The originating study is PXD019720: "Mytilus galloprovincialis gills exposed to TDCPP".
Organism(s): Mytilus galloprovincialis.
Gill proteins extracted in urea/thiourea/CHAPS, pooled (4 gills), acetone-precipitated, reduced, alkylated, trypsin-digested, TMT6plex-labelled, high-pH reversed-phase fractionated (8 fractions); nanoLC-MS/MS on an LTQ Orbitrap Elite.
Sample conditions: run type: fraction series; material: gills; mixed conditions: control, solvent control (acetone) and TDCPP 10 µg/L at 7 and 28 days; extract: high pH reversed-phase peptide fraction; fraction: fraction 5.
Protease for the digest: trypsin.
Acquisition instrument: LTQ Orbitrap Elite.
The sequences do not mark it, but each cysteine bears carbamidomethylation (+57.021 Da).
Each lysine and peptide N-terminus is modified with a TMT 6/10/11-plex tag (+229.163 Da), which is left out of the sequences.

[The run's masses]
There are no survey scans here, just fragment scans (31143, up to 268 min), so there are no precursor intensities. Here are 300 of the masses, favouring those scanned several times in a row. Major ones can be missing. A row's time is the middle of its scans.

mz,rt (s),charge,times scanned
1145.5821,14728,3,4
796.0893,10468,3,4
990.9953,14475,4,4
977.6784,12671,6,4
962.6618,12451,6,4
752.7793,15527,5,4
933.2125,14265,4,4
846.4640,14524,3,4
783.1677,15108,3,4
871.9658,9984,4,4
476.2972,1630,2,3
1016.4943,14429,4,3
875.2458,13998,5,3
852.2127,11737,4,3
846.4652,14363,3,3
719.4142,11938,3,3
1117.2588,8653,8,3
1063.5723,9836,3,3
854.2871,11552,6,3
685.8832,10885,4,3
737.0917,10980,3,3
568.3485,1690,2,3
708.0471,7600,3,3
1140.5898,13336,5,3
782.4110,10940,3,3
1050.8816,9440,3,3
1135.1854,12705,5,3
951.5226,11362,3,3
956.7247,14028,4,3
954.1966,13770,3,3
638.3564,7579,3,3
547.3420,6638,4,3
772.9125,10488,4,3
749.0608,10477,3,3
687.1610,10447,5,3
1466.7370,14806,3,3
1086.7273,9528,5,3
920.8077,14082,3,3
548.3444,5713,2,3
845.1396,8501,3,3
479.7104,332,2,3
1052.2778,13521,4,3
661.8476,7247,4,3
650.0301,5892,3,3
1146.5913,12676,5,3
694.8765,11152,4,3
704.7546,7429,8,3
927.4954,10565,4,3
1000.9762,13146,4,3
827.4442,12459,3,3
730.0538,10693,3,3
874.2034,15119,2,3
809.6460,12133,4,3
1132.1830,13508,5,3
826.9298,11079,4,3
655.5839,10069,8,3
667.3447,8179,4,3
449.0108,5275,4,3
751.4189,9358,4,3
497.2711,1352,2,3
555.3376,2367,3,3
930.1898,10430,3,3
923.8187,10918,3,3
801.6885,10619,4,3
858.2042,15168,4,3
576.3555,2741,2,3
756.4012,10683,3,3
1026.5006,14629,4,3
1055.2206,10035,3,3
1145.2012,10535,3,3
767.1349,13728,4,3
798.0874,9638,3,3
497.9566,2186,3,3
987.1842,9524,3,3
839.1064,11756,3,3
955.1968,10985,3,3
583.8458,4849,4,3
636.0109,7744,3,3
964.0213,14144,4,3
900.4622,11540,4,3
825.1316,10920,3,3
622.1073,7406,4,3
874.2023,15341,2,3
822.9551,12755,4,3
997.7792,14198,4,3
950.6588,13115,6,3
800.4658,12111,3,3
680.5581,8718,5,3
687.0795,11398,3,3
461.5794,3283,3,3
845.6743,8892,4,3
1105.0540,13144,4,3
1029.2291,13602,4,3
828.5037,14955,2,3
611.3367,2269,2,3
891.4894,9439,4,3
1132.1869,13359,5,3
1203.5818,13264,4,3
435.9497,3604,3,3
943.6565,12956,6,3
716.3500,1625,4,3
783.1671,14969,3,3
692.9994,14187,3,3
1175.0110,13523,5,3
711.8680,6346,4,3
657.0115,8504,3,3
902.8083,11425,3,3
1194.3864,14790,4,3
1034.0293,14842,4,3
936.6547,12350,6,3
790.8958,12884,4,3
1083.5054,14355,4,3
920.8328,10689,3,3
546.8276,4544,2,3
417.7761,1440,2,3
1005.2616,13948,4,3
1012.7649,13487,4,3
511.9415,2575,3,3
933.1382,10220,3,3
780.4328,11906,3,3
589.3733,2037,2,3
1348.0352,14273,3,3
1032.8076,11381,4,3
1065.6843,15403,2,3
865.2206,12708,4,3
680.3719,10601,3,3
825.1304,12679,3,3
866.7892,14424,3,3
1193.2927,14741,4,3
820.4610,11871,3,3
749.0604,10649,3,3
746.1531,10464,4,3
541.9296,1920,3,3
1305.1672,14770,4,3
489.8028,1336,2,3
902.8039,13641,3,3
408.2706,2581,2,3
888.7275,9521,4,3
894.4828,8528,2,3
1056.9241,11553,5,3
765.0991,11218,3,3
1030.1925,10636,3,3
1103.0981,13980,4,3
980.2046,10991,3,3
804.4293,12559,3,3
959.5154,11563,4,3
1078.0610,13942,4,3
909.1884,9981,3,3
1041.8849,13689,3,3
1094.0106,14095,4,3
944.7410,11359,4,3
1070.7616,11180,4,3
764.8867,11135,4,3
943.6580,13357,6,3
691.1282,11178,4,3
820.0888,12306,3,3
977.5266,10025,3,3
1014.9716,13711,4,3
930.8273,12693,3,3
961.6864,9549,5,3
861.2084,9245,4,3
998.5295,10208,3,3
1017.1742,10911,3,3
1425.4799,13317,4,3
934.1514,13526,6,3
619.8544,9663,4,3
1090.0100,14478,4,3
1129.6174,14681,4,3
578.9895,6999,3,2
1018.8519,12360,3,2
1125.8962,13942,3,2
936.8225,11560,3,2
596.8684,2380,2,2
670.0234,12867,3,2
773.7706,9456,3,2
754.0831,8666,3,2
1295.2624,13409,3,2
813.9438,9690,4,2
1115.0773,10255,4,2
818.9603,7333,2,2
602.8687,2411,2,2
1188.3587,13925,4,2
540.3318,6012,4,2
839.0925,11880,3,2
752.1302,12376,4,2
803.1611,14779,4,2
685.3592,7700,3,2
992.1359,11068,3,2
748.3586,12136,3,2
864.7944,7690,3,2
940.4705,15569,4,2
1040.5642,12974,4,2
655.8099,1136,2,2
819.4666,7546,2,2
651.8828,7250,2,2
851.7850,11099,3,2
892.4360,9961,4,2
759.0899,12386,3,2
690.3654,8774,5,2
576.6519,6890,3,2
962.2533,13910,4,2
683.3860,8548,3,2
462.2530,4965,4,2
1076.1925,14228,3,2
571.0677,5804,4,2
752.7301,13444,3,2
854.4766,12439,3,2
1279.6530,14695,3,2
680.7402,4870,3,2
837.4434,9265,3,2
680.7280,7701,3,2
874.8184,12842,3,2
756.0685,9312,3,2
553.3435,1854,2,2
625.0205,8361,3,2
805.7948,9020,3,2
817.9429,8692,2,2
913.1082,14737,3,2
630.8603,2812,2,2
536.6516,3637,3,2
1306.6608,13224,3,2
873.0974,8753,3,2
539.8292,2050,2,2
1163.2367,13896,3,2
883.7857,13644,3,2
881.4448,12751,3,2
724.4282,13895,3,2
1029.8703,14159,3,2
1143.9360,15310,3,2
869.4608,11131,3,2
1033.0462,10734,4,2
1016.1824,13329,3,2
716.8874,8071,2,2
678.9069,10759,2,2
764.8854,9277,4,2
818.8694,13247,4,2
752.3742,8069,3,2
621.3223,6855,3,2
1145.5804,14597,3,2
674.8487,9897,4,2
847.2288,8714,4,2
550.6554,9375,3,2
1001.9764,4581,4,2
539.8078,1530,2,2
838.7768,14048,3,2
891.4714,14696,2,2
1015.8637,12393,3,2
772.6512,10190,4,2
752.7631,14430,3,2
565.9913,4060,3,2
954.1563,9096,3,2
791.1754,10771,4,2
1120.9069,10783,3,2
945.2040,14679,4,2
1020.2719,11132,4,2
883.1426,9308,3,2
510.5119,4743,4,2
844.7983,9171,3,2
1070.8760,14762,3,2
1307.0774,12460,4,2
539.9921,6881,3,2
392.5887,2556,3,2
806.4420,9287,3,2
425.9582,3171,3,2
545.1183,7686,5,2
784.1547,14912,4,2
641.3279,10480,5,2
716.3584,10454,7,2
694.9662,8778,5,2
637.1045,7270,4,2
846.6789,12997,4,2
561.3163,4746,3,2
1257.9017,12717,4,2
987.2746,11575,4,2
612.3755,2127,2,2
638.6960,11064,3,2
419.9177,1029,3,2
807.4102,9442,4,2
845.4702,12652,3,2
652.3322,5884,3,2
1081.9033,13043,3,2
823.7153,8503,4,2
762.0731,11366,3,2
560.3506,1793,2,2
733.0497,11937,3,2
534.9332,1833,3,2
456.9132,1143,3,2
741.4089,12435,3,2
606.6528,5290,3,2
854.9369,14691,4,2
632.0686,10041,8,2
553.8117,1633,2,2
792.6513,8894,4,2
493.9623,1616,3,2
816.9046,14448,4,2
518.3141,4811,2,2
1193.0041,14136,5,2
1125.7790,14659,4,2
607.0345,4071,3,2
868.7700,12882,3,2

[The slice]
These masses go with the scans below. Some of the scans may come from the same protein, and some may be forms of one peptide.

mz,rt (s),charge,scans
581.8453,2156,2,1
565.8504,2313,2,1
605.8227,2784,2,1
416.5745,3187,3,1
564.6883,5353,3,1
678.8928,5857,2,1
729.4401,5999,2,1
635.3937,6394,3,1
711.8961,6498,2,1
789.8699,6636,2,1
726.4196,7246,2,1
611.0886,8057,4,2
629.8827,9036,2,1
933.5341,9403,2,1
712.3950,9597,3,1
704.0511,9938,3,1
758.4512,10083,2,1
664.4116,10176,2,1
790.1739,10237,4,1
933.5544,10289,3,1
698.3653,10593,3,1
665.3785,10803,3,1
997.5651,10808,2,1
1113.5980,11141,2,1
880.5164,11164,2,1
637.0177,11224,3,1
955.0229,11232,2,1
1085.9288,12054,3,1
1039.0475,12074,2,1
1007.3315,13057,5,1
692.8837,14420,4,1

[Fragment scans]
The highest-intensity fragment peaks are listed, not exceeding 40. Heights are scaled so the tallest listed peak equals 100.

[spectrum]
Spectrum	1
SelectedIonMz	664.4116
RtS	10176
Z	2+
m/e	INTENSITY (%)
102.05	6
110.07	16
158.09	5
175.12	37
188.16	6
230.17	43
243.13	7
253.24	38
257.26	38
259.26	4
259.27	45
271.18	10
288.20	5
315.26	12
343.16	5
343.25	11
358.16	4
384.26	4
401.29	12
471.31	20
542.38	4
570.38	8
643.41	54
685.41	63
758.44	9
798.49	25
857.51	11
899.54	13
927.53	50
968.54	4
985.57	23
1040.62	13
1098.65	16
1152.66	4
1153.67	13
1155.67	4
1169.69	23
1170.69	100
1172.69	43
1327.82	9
Interpreted peaks: [(175.12, "y1 +R"), (288.20, "y2 +L"), (401.29, "y3 +L"), (643.41, "y5 +LE"), (758.44, "y6 +D"), (857.51, "y7 +V"), (985.57, "y8 +Q"), (343.25, "b1 +L"), (471.31, "b2 +Q"), (570.38, "b3 +V"), (685.41, "b4 +D"), (798.49, "b5 +L"), (927.53, "b6 +E"), (1040.62, "b7 +L"), (158.09, "y1-NH3"), (271.18, "y2-NH3"), (384.26, "y3-NH3"), (968.54, "y8-NH3"), (315.26, "a1"), (542.38, "a3"), (899.54, "a6"), (1327.82, "parent"), (243.13, "LE internal"), (343.16, "QVD internal"), (358.16, "DLE internal"), (102.05, "E immonium"), (230.17, "whole tag")]
Peptide call: LQVDLELLR (0.99)

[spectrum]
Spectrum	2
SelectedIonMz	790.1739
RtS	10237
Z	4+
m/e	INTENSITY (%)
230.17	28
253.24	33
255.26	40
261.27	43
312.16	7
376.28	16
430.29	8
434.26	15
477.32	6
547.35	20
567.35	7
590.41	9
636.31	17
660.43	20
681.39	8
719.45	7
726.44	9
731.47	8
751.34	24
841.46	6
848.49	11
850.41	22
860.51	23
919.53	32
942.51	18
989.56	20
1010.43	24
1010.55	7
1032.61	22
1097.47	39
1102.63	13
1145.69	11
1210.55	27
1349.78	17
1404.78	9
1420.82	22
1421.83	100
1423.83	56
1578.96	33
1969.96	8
Interpreted peaks: [(636.31, "y5"), (751.34, "y6 +D"), (850.41, "y7 +V"), (1010.43, "y8 +C"), (1097.47, "y9 +S"), (1210.55, "y10 +L"), (430.29, "b2 +IS"), (567.35, "b3 +H"), (681.39, "b5 +GG"), (1010.55, "b8 +ITD"), (841.46, "b20^3"), (312.16, "PVD internal"), (230.17, "whole tag")]
Peptide call: ISHGGITDGKPVDLVLSCVDNFEAR (0.90)

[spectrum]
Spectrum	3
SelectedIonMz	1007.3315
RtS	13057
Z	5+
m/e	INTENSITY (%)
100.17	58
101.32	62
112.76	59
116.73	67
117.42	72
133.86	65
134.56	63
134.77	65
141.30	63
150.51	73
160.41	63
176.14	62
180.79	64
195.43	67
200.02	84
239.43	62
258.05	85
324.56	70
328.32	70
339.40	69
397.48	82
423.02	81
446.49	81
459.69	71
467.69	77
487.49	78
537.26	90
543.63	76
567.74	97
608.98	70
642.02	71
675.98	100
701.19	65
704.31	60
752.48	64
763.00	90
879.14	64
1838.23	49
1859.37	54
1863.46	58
Interpreted peaks: none made
Peptide call: none found

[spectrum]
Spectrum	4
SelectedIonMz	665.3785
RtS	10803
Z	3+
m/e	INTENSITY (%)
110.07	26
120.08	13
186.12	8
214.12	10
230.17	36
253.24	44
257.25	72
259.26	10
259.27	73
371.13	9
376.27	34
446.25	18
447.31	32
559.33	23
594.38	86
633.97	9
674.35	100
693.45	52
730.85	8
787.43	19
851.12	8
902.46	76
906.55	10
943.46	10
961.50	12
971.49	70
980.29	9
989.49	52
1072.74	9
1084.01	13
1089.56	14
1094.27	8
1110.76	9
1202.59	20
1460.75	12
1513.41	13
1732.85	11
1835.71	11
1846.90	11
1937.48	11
Interpreted peaks: [(376.27, "y1 +K"), (447.31, "y2 +A"), (594.38, "y3 +F"), (693.45, "y4 +V"), (906.55, "y6 +NV"), (446.25, "b2 +SE"), (559.33, "b3 +I"), (674.35, "b4 +D"), (787.43, "b5 +L"), (902.46, "b6 +D"), (989.49, "b7 +S"), (1202.59, "b9 +VN"), (971.49, "b7-H2O"), (961.50, "a7"), (186.12, "VN-CO internal"), (214.12, "VN internal"), (120.08, "F immonium"), (230.17, "whole tag")]
Peptide call: SEIDLDSVNVVFAK (0.99)

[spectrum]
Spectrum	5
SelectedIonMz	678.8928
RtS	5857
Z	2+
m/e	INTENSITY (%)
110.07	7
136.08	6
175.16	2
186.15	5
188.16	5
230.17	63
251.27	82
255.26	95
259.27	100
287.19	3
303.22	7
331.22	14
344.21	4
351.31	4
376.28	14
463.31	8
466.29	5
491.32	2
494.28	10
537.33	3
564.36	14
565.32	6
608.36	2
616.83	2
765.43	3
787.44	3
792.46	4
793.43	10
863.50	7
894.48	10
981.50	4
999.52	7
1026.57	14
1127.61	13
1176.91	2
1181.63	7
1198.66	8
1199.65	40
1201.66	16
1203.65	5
Interpreted peaks: [(376.28, "y1 +K"), (463.31, "y2 +S"), (564.36, "y3 +T"), (792.46, "y5 +DL"), (863.50, "y6 +A"), (1026.57, "y7 +Y"), (331.22, "b1 +T"), (494.28, "b2 +Y"), (565.32, "b3 +A"), (793.43, "b5 +DL"), (894.48, "b6 +T"), (303.22, "a1"), (466.29, "a2"), (537.33, "a3"), (765.43, "a5"), (136.08, "Y immonium"), (230.17, "whole tag")]
Peptide call: TYADLTSK (0.99)

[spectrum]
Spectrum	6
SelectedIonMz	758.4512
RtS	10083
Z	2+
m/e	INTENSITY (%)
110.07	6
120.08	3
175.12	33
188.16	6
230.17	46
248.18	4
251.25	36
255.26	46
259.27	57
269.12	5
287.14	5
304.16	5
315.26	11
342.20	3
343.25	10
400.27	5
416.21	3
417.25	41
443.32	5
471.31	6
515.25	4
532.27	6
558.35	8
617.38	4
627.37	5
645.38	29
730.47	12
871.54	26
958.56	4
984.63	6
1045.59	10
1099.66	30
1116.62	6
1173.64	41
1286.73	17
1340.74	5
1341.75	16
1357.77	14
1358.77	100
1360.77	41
Interpreted peaks: [(175.12, "y1 +R"), (304.16, "y2 +E"), (417.25, "y3 +I"), (532.27, "y4 +D"), (958.56, "y8"), (1045.59, "y9 +S"), (1116.62, "y10 +A"), (1173.64, "y11 +G"), (343.25, "b1 +L"), (400.27, "b2 +G"), (471.31, "b3 +A"), (558.35, "b4 +S"), (645.38, "b5 +S"), (871.54, "b7 +LL"), (984.63, "b8 +I"), (1099.66, "b9 +D"), (287.14, "y2-NH3"), (515.25, "y4-NH3"), (627.37, "b5-H2O"), (315.26, "a1"), (443.32, "a3"), (617.38, "a5"), (342.20, "LID internal"), (230.17, "whole tag")]
Peptide call: LGASSLLIDIER (0.99)

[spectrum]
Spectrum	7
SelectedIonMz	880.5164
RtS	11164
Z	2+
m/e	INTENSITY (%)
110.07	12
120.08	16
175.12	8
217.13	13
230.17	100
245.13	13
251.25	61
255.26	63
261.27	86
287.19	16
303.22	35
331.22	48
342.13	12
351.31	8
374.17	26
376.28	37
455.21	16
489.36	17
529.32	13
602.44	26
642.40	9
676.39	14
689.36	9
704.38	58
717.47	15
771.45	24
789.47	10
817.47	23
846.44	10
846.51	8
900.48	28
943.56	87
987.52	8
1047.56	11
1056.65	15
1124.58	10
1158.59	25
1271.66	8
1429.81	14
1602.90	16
Interpreted peaks: [(376.28, "y1 +K"), (489.36, "y2 +I"), (602.44, "y3 +L"), (717.47, "y4 +D"), (846.51, "y5 +E"), (943.56, "y6 +P"), (1056.65, "y7 +L"), (1429.81, "y10 +PFE"), (331.22, "b1 +T"), (704.38, "b4 +PFE"), (817.47, "b5 +L"), (1158.59, "b8 +PED"), (303.22, "a1"), (676.39, "a4"), (789.47, "a5"), (217.13, "PF-CO internal"), (245.13, "PF internal"), (342.13, "PED internal"), (374.17, "PFE internal"), (455.21, "LPED internal"), (120.08, "F immonium"), (230.17, "whole tag")]
Peptide call: TPFELPEDLIK (0.99)

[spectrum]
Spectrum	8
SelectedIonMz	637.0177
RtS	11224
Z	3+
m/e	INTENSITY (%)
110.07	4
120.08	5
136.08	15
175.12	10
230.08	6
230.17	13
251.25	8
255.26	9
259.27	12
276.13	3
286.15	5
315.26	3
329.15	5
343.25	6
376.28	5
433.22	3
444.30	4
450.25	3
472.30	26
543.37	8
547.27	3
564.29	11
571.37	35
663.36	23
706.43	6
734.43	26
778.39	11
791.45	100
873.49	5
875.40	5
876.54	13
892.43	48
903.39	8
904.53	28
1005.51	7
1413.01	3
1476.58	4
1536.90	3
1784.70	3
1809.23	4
Interpreted peaks: [(175.12, "y1 +R"), (450.25, "y3 +FQ"), (564.29, "y4 +N"), (663.36, "y5 +V"), (778.39, "y6 +D"), (892.43, "y7 +N"), (1005.51, "y8 +I"), (343.25, "b1 +L"), (472.30, "b2 +E"), (571.37, "b3 +V"), (734.43, "b4 +Y"), (791.45, "b5 +G"), (904.53, "b6 +L"), (286.15, "y2-NH3"), (433.22, "y3-NH3"), (547.27, "y4-NH3"), (875.40, "y7-NH3"), (315.26, "a1"), (444.30, "a2"), (543.37, "a3"), (706.43, "a4"), (876.54, "a6"), (230.08, "ND internal"), (276.13, "FQ internal"), (329.15, "NDV internal"), (120.08, "F immonium"), (136.08, "Y immonium"), (230.17, "whole tag")]
Peptide call: LEVYGLINDVNFQR (0.99)

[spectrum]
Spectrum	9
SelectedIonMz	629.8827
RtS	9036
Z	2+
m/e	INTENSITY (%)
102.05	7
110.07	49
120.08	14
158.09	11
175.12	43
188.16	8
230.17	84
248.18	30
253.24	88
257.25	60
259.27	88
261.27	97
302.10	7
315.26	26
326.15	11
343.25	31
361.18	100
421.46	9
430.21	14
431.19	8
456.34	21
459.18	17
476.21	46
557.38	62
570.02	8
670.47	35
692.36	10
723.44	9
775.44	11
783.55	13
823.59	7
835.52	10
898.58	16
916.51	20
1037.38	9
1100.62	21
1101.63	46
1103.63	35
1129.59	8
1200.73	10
Interpreted peaks: [(175.12, "y1 +R"), (361.18, "y3 +GE"), (476.21, "y4 +N[+0.9840]"), (916.51, "y8"), (343.25, "b1 +I"), (456.34, "b2 +L"), (557.38, "b3 +T"), (670.47, "b4 +L"), (783.55, "b5 +I"), (898.58, "b6 +N[+0.9840]"), (158.09, "y1-NH3"), (459.18, "y4-NH3"), (315.26, "a1"), (302.10, "N[+0.9840]GE internal"), (102.05, "E immonium"), (230.17, "whole tag")]
Peptide call: ILTLIN[+0.9840]GER (0.99)

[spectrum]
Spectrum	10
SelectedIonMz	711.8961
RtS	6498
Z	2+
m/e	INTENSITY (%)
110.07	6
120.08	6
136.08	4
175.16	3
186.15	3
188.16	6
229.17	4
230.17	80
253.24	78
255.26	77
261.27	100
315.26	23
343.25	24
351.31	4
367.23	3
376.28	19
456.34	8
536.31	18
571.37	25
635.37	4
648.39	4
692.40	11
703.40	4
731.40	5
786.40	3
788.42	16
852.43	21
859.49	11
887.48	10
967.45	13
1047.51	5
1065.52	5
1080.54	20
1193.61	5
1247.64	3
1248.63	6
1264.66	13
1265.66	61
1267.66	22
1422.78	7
Interpreted peaks: [(376.28, "y1 +K"), (536.31, "y2 +C"), (635.37, "y3 +V"), (692.40, "y4 +G"), (852.43, "y5 +C"), (967.45, "y6 +D"), (1080.54, "y7 +L"), (343.25, "b1 +I"), (456.34, "b2 +L"), (571.37, "b3 +D"), (731.40, "b4 +C"), (788.42, "b5 +G"), (887.48, "b6 +V"), (1047.51, "b7 +C"), (315.26, "a1"), (703.40, "a4"), (859.49, "a6"), (1422.78, "parent"), (230.17, "whole tag")]
Peptide call: ILDCGVCK (0.99)

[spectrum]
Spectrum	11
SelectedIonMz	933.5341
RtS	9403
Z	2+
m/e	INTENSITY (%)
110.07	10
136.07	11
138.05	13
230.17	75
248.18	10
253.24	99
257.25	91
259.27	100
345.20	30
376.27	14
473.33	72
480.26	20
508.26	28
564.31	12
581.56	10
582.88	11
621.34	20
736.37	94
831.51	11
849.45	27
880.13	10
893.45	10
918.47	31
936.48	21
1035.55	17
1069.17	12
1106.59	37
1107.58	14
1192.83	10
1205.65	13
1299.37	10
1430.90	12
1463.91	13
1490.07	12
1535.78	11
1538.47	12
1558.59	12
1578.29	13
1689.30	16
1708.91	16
Interpreted peaks: [(376.27, "y1 +K"), (473.33, "y2 +P"), (831.51, "y6"), (345.20, "b1 +D"), (508.26, "b2 +Y"), (621.34, "b3 +I"), (736.37, "b4 +D"), (849.45, "b5 +I"), (936.48, "b6 +S"), (1035.55, "b7 +V"), (1106.59, "b8 +A"), (1205.65, "b9 +V"), (918.47, "b6-H2O"), (480.26, "a2"), (136.07, "Y immonium"), (230.17, "whole tag")]
Peptide call: DYIDISVAVSTPK (0.99)

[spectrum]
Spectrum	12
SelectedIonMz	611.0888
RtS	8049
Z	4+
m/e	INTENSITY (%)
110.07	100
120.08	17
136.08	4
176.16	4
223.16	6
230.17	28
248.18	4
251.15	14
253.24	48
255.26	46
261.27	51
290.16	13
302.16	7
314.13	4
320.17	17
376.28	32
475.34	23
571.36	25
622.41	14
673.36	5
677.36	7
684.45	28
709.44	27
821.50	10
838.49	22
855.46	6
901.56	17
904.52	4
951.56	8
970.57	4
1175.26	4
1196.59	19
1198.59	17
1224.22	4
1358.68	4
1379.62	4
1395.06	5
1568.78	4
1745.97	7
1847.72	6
Interpreted peaks: [(376.28, "y1 +K"), (475.34, "y2 +V"), (622.41, "y3 +F"), (709.44, "y4 +S"), (838.49, "y5 +E"), (951.56, "y6 +L"), (677.36, "b7^2"), (110.07, "H immonium"), (120.08, "F immonium"), (136.08, "Y immonium"), (230.17, "whole tag")]
Peptide call: YFKDPEDHLESFVK (0.99)

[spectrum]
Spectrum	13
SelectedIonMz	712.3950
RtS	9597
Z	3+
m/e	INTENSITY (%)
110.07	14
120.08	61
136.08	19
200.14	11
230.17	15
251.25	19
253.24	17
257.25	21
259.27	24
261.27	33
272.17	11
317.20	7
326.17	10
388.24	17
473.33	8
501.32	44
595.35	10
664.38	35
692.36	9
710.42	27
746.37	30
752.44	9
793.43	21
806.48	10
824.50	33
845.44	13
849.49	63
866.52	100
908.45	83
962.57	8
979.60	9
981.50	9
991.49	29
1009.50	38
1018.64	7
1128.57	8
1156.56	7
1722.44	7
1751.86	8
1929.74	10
Interpreted peaks: [(272.17, "y2 +PR"), (866.52, "y7"), (979.60, "y8 +I"), (317.20, "b1 +S"), (388.24, "b2 +A"), (501.32, "b3 +L"), (664.38, "b4 +Y"), (793.43, "b5 +E"), (908.45, "b6 +D"), (1009.50, "b7 +T"), (1156.56, "b8 +F"), (752.44, "y6-NH3"), (849.49, "y7-NH3"), (962.57, "y8-NH3"), (991.49, "b7-H2O"), (473.33, "a3"), (981.50, "a7"), (1128.57, "a8"), (326.17, "PEV internal"), (595.35, "PEVIR internal"), (120.08, "F immonium"), (136.08, "Y immonium"), (230.17, "whole tag")]
Peptide call: SALYEDTFIPEVIRPR (0.99)

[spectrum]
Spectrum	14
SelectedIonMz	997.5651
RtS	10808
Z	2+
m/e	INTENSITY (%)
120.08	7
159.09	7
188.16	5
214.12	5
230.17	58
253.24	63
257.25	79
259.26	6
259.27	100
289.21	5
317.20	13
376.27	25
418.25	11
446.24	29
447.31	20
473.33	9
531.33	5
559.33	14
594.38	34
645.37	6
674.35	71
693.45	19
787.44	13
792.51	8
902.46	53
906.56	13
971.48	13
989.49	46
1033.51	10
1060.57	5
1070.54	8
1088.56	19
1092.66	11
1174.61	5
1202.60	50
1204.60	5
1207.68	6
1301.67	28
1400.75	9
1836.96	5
Same neutral mass as scan 4, at another charge and at about the same time. Recurring here: scan 4's b6, b7, b9, y1, y2, y3, y4 and y6.
Interpreted peaks: [(376.27, "y1 +K"), (447.31, "y2 +A"), (594.38, "y3 +F"), (693.45, "y4 +V"), (792.51, "y5 +V"), (906.56, "y6 +N"), (1092.66, "y8 +SV"), (1207.68, "y9 +D"), (317.20, "b1 +S"), (446.24, "b2 +E"), (559.33, "b3 +I"), (674.35, "b4 +D"), (787.44, "b5 +L"), (902.46, "b6 +D"), (989.49, "b7 +S"), (1088.56, "b8 +V"), (1202.60, "b9 +N"), (1301.67, "b10 +V"), (1400.75, "b11 +V"), (971.48, "b7-H2O"), (1070.54, "b8-H2O"), (289.21, "a1"), (418.25, "a2"), (531.33, "a3"), (1060.57, "a8"), (1174.61, "a9"), (214.12, "VN internal"), (120.08, "F immonium"), (230.17, "whole tag")]
Peptide call: SEIDLDSVNVVFAK (0.99)

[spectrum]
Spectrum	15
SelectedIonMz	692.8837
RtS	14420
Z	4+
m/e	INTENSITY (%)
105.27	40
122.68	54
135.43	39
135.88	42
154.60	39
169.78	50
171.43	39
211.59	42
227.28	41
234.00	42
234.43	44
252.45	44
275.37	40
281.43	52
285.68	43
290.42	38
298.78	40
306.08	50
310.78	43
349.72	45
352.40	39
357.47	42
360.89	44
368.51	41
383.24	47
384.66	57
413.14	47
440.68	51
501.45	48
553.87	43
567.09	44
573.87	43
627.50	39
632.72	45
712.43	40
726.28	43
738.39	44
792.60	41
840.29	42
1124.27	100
Interpreted peaks: none made
Peptide call: none found

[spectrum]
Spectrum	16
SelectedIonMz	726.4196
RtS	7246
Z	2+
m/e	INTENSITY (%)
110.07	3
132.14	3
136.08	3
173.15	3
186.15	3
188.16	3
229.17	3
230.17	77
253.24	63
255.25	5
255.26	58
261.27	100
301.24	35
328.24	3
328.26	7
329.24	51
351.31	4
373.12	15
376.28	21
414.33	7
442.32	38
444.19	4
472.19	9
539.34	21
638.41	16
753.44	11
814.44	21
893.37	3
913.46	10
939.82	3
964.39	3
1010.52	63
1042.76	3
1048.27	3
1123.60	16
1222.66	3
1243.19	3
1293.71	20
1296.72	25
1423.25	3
Interpreted peaks: [(376.28, "y1 +K"), (539.34, "y2 +Y"), (638.41, "y3 +V"), (753.44, "y4 +D"), (913.46, "y5 +C"), (1010.52, "y6 +P"), (1123.60, "y7 +L"), (329.24, "b1 +V"), (442.32, "b2 +L"), (814.44, "b5 +PCD"), (301.24, "a1"), (414.33, "a2"), (373.12, "PCD internal"), (472.19, "PCDV internal"), (136.08, "Y immonium"), (230.17, "whole tag")]
Peptide call: VLPCDVYK (0.99)

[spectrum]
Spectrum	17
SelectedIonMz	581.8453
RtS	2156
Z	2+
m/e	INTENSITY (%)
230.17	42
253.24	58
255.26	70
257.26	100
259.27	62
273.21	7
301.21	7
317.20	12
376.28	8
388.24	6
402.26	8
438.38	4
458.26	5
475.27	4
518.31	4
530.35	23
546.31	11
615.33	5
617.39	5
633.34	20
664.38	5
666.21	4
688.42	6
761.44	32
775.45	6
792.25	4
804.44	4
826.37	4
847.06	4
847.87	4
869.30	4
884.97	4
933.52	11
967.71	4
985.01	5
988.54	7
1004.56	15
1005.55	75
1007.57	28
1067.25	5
Interpreted peaks: [(376.28, "y1 +K"), (530.35, "y3 +PG"), (617.39, "y4 +S"), (688.42, "y5 +A"), (775.45, "y6 +S"), (317.20, "b1 +S"), (388.24, "b2 +A"), (475.27, "b3 +S"), (546.31, "b4 +A"), (633.34, "b5 +S"), (615.33, "b5-H2O"), (518.31, "a4"), (230.17, "whole tag")]
Peptide call: SASASPGK (0.99)

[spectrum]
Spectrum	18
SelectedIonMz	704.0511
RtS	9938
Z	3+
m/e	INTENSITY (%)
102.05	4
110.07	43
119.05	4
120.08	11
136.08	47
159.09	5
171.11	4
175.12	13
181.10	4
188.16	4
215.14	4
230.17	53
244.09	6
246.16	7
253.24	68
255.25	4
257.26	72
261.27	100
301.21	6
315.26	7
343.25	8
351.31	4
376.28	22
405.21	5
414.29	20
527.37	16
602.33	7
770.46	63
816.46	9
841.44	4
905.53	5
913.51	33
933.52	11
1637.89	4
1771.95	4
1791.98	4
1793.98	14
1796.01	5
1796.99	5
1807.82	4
Interpreted peaks: [(175.12, "y1 +R"), (246.16, "y2 +A"), (602.33, "y5 +INE"), (816.46, "y7 +TI"), (913.51, "y8 +P"), (301.21, "b1 +A"), (414.29, "b2 +I"), (527.37, "b3 +L"), (770.46, "b5 +QD"), (933.52, "b6 +Y"), (905.53, "a6"), (102.05, "E immonium"), (136.08, "Y immonium"), (230.17, "whole tag")]
Peptide call: AILQDYYTPTIINEAR (0.99)

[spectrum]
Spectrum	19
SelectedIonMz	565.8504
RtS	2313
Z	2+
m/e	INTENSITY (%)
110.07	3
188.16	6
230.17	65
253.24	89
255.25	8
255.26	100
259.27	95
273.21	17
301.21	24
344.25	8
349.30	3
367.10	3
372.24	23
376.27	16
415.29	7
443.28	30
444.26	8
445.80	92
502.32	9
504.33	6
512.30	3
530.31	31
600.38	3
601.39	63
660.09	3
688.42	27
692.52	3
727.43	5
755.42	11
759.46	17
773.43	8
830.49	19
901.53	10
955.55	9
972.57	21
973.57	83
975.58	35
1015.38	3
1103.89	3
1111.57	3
Interpreted peaks: [(376.27, "y1 +K"), (504.33, "y2 +Q"), (601.39, "y3 +P"), (688.42, "y4 +S"), (759.46, "y5 +A"), (830.49, "y6 +A"), (301.21, "b1 +A"), (372.24, "b2 +A"), (443.28, "b3 +A"), (530.31, "b4 +S"), (755.42, "b6 +PQ"), (512.30, "b4-H2O"), (273.21, "a1"), (344.25, "a2"), (415.29, "a3"), (502.32, "a4"), (727.43, "a6"), (230.17, "whole tag")]
Peptide call: AAASPQK (0.99)

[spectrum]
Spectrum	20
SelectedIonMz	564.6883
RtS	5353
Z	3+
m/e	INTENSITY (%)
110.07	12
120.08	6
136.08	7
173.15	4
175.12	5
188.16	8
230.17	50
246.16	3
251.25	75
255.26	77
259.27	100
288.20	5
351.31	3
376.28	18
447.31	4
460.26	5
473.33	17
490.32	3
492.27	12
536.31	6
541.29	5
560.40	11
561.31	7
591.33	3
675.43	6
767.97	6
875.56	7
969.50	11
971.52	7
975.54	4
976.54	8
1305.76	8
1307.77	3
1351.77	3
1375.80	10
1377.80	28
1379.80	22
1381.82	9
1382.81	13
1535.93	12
Interpreted peaks: [(376.28, "y1 +K"), (447.31, "y2 +A"), (560.40, "y3 +L"), (675.43, "y4 +D"), (460.26, "b2 +TE"), (561.31, "b3 +T"), (230.17, "whole tag")]
Peptide call: TETVKDLAK (0.90)

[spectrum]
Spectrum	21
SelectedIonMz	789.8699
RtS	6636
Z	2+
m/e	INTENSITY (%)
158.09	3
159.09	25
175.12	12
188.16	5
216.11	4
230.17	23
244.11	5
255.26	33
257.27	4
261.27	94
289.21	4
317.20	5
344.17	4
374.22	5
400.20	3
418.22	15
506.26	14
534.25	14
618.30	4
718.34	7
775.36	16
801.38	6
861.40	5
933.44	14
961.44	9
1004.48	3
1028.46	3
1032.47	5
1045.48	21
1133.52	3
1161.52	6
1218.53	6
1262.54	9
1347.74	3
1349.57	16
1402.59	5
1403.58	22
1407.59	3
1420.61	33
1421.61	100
Interpreted peaks: [(175.12, "y1 +R"), (418.22, "y3 +GW"), (618.30, "y5 +AE"), (861.40, "y7 +GW"), (1045.48, "y9 +PS"), (1262.54, "y11 +GC"), (317.20, "b1 +S"), (374.22, "b2 +G"), (534.25, "b3 +C"), (718.34, "b5 +PS"), (775.36, "b6 +G"), (961.44, "b7 +W"), (1032.47, "b8 +A"), (1161.52, "b9 +E"), (1218.53, "b10 +G"), (158.09, "y1-NH3"), (344.17, "y2-NH3"), (1028.46, "y9-NH3"), (289.21, "a1"), (506.26, "a3"), (933.44, "a7"), (1004.48, "a8"), (1133.52, "a9"), (159.09, "W immonium"), (230.17, "whole tag")]
Peptide call: SGCPSGWAEGWR (0.75)

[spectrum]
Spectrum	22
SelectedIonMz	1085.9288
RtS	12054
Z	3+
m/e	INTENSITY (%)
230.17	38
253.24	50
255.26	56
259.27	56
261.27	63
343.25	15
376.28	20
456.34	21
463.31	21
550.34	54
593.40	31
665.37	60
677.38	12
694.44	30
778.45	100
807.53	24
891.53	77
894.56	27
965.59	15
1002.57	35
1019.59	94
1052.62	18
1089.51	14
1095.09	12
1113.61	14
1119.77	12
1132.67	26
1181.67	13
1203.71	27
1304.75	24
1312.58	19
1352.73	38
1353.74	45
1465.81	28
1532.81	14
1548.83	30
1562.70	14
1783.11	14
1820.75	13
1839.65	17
Interpreted peaks: [(376.28, "y1 +K"), (463.31, "y2 +S"), (550.34, "y3 +S"), (665.37, "y4 +D"), (778.45, "y5 +L"), (891.53, "y6 +I"), (1019.59, "y7 +Q"), (1132.67, "y8 +I"), (1203.71, "y9 +A"), (1304.75, "y10 +T"), (1548.83, "y12 +DE"), (343.25, "b1 +I"), (456.34, "b2 +L"), (593.40, "b3 +H"), (694.44, "b4 +T"), (807.53, "b5 +L"), (894.56, "b6 +S"), (965.59, "b7 +A"), (1052.62, "b8 +S"), (1181.67, "b9 +E"), (1352.73, "b11 +GN"), (1465.81, "b12 +I"), (1002.57, "y7-NH3"), (230.17, "whole tag"), (1353.74, "b11 M+1")]
Peptide call: ILHTLSASEGNILEDETAIQILDSSK (0.99)

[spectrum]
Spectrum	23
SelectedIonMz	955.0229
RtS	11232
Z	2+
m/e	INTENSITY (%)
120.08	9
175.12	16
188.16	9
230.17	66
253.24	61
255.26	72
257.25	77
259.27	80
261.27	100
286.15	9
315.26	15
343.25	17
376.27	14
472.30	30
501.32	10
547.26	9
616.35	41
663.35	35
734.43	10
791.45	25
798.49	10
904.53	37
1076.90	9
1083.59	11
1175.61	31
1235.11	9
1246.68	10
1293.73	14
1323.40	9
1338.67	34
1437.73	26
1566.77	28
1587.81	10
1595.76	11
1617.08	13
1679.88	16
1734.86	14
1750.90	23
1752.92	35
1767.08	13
Same neutral mass as scan 8, in a different charge state and at about the same time. Recurring here: that scan's b1, b2, b4, b5, b6, y1 and y5.
Interpreted peaks: [(175.12, "y1 +R"), (663.35, "y5"), (1175.61, "y10"), (1338.67, "y11 +Y"), (1437.73, "y12 +V"), (1566.77, "y13 +E"), (343.25, "b1 +L"), (472.30, "b2 +E"), (734.43, "b4 +VY"), (791.45, "b5 +G"), (904.53, "b6 +L"), (1246.68, "b9 +IND"), (286.15, "y2-NH3"), (547.26, "y4-NH3"), (315.26, "a1"), (120.08, "F immonium"), (230.17, "whole tag")]
Peptide call: LEVYGLINDVNFQR (0.99)

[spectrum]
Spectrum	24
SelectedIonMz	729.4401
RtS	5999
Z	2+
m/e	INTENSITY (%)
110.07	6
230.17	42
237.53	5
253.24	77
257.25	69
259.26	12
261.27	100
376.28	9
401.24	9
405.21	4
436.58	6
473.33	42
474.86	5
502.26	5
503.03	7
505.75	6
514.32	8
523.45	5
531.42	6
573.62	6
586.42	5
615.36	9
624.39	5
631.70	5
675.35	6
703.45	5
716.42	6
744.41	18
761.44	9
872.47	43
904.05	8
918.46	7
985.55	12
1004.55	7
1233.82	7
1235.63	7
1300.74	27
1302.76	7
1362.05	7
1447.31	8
Interpreted peaks: [(376.28, "y1 +K"), (473.33, "y2 +P"), (586.42, "y3 +L"), (401.24, "b2 +GN"), (514.32, "b3 +L"), (615.36, "b4 +T"), (744.41, "b5 +E"), (872.47, "b6 +Q"), (985.55, "b7 +L"), (716.42, "a5"), (230.17, "whole tag")]
Peptide call: GNLTEQLPK (0.95)

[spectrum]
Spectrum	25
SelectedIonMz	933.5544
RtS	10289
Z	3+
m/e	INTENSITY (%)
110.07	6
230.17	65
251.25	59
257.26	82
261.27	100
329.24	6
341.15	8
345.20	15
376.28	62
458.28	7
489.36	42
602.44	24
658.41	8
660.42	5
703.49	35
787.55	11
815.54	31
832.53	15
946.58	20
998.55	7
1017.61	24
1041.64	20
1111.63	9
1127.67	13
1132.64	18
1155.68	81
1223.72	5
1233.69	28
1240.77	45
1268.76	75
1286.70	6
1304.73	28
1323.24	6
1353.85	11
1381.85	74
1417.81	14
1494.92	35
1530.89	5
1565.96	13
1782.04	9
Interpreted peaks: [(376.28, "y1 +K"), (489.36, "y2 +I"), (602.44, "y3 +L"), (703.49, "y4 +T"), (832.53, "y5 +E"), (946.58, "y6 +N"), (1017.61, "y7 +A"), (1132.64, "y8 +D"), (1233.69, "y9 +T"), (1304.73, "y10 +A"), (1417.81, "y11 +L"), (1530.89, "y12 +L"), (345.20, "b1 +D"), (458.28, "b2 +L"), (815.54, "b3 +K"), (1041.64, "b5 +PE"), (1155.68, "b6 +N"), (1268.76, "b7 +I"), (1381.85, "b8 +L"), (1494.92, "b9 +L"), (1565.96, "b10 +A"), (1782.04, "b12 +TD"), (787.55, "a3"), (1240.77, "a7"), (1353.85, "a8"), (341.15, "PEN internal"), (230.17, "whole tag")]
Peptide call: DLKPENILLATDANETLIK (0.99)

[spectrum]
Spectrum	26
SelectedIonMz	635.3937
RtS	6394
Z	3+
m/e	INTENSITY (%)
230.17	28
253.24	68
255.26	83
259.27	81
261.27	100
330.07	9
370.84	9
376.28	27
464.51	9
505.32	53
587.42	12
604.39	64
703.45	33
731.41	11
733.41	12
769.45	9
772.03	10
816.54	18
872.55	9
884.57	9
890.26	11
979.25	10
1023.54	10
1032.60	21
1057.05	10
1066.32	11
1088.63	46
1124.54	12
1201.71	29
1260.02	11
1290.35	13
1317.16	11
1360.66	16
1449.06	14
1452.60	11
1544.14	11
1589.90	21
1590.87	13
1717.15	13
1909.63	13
Interpreted peaks: [(376.28, "y1 +K"), (505.32, "y2 +E"), (604.39, "y3 +V"), (703.45, "y4 +V"), (816.54, "y5 +L"), (1032.60, "y7 +SE"), (587.42, "b1 +K"), (872.55, "b4 +IGD"), (1088.63, "b6 +SE"), (1201.71, "b7 +L"), (230.17, "whole tag")]
Peptide call: KIGDSELVVEK (0.99)

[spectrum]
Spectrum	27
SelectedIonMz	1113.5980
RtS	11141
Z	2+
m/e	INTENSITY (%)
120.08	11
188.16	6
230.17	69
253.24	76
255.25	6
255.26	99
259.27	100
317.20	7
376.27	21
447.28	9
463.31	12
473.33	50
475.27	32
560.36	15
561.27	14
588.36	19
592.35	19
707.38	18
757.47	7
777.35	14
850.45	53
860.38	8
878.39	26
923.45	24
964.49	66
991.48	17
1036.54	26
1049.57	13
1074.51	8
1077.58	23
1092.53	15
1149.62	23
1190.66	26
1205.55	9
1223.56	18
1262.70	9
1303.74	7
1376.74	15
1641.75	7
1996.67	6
Interpreted peaks: [(376.27, "y1 +K"), (473.33, "y2 +P"), (757.47, "y5 +GNL"), (561.27, "b3 +TDD"), (777.35, "b5 +SE"), (878.39, "b6 +T"), (991.48, "b7 +I"), (1092.53, "b8 +T"), (1223.56, "b9 +M"), (860.38, "b6-H2O"), (1074.51, "b8-H2O"), (1205.55, "b9-H2O"), (120.08, "F immonium"), (230.17, "whole tag")]
Peptide call: TDDSETITMFVGNLPK (0.90)

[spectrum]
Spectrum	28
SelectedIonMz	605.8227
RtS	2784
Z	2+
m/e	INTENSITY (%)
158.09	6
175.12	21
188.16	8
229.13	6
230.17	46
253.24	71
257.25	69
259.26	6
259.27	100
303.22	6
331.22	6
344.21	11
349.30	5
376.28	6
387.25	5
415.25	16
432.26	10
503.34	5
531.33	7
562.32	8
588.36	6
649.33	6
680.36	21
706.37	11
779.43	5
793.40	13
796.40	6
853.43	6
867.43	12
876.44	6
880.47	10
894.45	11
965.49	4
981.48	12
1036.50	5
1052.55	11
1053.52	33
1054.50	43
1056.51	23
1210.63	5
Interpreted peaks: [(175.12, "y1 +R"), (796.40, "y8"), (867.43, "y9 +A"), (344.21, "b1 +N"), (415.25, "b2 +A"), (706.37, "b5 +FSG"), (793.40, "b6 +S"), (894.45, "b7 +T"), (965.49, "b8 +A"), (158.09, "y1-NH3"), (229.13, "y2-NH3"), (876.44, "b7-H2O"), (387.25, "a2"), (1210.63, "parent"), (230.17, "whole tag")]
Peptide call: NAFSGSTAAR (0.99)

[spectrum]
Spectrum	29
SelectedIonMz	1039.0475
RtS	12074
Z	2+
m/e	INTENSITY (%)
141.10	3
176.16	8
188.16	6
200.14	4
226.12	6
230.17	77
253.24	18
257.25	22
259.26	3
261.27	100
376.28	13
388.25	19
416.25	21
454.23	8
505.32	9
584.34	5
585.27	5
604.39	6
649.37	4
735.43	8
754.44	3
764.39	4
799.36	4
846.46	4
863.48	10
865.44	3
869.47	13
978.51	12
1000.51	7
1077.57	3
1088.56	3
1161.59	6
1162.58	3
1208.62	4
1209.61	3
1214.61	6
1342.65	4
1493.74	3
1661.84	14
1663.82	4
Interpreted peaks: [(376.28, "y1 +K"), (505.32, "y2 +E"), (604.39, "y3 +V"), (735.43, "y4 +M"), (863.48, "y5 +Q"), (978.51, "y6 +D"), (1077.57, "y7 +V"), (1208.62, "y8 +M"), (1493.74, "y11 +GLD"), (1661.84, "y13 +PA"), (416.25, "b1 +W"), (584.34, "b3 +PA"), (754.44, "b5 +GL"), (869.47, "b6 +D"), (1000.51, "b7 +M"), (1214.61, "b9 +VD"), (1342.65, "b10 +Q"), (846.46, "y5-NH3"), (388.25, "a1"), (226.12, "PAG internal"), (454.23, "PAGLD internal"), (585.27, "PAGLDM internal"), (230.17, "whole tag")]
Peptide call: WPAGLDMVDQMVEK (0.99)

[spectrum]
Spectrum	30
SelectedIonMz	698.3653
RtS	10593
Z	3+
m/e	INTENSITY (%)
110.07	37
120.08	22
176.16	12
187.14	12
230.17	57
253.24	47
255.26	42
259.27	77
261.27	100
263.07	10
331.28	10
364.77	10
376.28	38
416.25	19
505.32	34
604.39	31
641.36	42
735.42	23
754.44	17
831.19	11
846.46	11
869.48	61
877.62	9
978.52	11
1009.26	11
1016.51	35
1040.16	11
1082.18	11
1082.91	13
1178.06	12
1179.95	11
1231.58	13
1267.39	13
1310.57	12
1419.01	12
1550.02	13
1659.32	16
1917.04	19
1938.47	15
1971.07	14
Compared with scan 29, this peptide measures about 15.99 Da heavier. Recurring here: scan 29's b1, b5, b6, y1, y2, y3, y4 and y6. Moved by the same mass: that scan's b7 to 1016.51.
Interpreted peaks: [(376.28, "y1 +K"), (505.32, "y2 +E"), (604.39, "y3 +V"), (735.42, "y4 +M"), (978.52, "y6 +DQ"), (416.25, "b1 +W"), (641.36, "b4 +PAG"), (754.44, "b5 +L"), (869.48, "b6 +D"), (1016.51, "b7 +M[+15.9949]"), (846.46, "y5-NH3"), (230.17, "whole tag")]
Peptide call: WPAGLDM[+15.9949]VDQMVEK (0.99)

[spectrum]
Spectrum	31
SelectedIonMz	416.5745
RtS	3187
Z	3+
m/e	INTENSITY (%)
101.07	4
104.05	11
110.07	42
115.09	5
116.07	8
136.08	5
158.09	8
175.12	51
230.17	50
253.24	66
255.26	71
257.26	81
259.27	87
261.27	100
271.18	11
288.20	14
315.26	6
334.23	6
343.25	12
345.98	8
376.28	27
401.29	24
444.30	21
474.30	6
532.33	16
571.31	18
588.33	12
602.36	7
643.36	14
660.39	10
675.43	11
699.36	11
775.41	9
Interpreted peaks: [(175.12, "y1 +R"), (288.20, "y2 +L"), (401.29, "y3 +L"), (532.33, "y4 +M"), (660.39, "y5 +Q"), (775.41, "y6 +D"), (588.33, "b3 +SRD"), (158.09, "y1-NH3"), (271.18, "y2-NH3"), (643.36, "y5-NH3"), (571.31, "b3-NH3"), (699.36, "b4-NH3"), (101.07, "Q immonium"), (104.05, "M immonium"), (230.17, "whole tag")]
Peptide call: SRDQMLLR (0.99)

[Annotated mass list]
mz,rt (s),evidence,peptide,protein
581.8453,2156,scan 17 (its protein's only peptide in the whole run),SASASPGK,DUF5641 domain-containing protein (A0A8B6CWU1) (rests on one peptide)
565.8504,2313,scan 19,AAASPQK,Nucleolin (A0A8B6EPX2)
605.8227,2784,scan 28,NAFSGSTAAR,Nucleolin (A0A8B6EPX2)
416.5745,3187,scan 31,SRDQMLLR,Uncharacterized protein (A0A8B6CEW4)
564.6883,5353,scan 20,TETVKDLAK,Dynein axonemal heavy chain 7 (A0A8B6FCI2)
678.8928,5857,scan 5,TYADLTSK,Uncharacterized protein (A0A8B6CAV2)
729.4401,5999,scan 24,GNLTEQLPK,Dynein axonemal heavy chain 7 (A0A8B6FCI2)
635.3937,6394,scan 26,KIGDSELVVEK,Nucleolin (A0A8B6EPX2)
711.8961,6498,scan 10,ILDCGVCK,Peptidyl-prolyl cis-trans isomerase-like 6 (A0A8B6E5K7)
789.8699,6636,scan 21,SGCPSGWAEGWR (uncertain),-
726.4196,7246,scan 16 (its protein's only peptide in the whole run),VLPCDVYK,Methyltransferase (A0A8B6D8H7) (rests on one peptide)
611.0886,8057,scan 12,YFKDPEDHLESFVK,Dynein axonemal heavy chain 7 (A0A8B6FCI2)
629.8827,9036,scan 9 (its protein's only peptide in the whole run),ILTLIN[+0.9840]GER,"Dynein heavy chain, axonemal (A0A8B6G7V9) (rests on one peptide)"
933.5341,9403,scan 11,DYIDISVAVSTPK,"Dihydrolipoyllysine-residue succinyltransferase component of 2-oxoglutarate dehydrogenase complex, mitochondrial (A0A8B6D685)"
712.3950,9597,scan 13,SALYEDTFIPEVIRPR,Uncharacterized protein (A0A8B6CEW4)
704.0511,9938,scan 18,AILQDYYTPTIINEAR,Dynein axonemal heavy chain 7 (A0A8B6FCI2)
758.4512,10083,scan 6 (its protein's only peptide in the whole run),LGASSLLIDIER,Deoxyribose-phosphate aldolase (A0A8B6D0R4) (rests on one peptide)
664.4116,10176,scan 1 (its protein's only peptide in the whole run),LQVDLELLR,Upstream stimulatory factor (A0A8B6DLM5) (rests on one peptide)
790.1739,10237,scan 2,ISHGGITDGKPVDLVLSCVDNFEAR,Nucleolin (A0A8B6EPX2)
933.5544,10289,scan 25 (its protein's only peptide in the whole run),DLKPENILLATDANETLIK,Serine/threonine-protein kinase Chk2 (A0A8B6BTP5) (rests on one peptide)
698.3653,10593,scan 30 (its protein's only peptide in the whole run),WPAGLDM[+15.9949]VDQMVEK,Uncharacterized protein (A0A8B6ET74) (rests on one peptide)
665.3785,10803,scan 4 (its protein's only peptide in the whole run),SEIDLDSVNVVFAK,Uncharacterized protein (A0A8B6EN21) (rests on one peptide)
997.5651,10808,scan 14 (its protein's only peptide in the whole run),SEIDLDSVNVVFAK,Uncharacterized protein (A0A8B6EN21) (rests on one peptide)
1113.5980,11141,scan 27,TDDSETITMFVGNLPK,Nucleolin (A0A8B6EPX2)
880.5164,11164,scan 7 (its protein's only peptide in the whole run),TPFELPEDLIK,Uncharacterized protein (A0A8B6EYP9) (rests on one peptide)
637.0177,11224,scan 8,LEVYGLINDVNFQR,Peptidyl-prolyl cis-trans isomerase-like 6 (A0A8B6E5K7)
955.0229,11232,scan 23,LEVYGLINDVNFQR,Peptidyl-prolyl cis-trans isomerase-like 6 (A0A8B6E5K7)
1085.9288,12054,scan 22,ILHTLSASEGNILEDETAIQILDSSK,Dynein axonemal heavy chain 7 (A0A8B6FCI2)
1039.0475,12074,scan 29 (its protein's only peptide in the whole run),WPAGLDMVDQMVEK,Uncharacterized protein (A0A8B6ET74) (rests on one peptide)
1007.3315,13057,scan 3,unknown,-
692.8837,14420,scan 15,unknown,-

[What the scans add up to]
- Scans 2, 19, 26, 27 and 28: 5 peptides of Nucleolin (MGAL_10B047439, A0A8B6EPX2). These scans cover residues 11-35, 48-54, 224-239, 289-299 and 441-450 of its 569 residues.
- Scans 8, 10 and 23: 2 peptides of Peptidyl-prolyl cis-trans isomerase-like 6 (MGAL_10B087508, A0A8B6E5K7). These scans cover residues 9-22 and 296-303 of its 306 residues.
- Scans 12, 18, 20, 22 and 24: 5 peptides of Dynein axonemal heavy chain 7 (MGAL_10B016039, A0A8B6FCI2). These scans cover residues 430-443, 1322-1330, 3131-3156, 3639-3654 and 3921-3929 of its 4006 residues.
- Scans 13 and 31: 2 peptides of Uncharacterized protein (MGAL_10B029061, A0A8B6CEW4). These scans cover residues 62-77 and 116-123 of its 323 residues.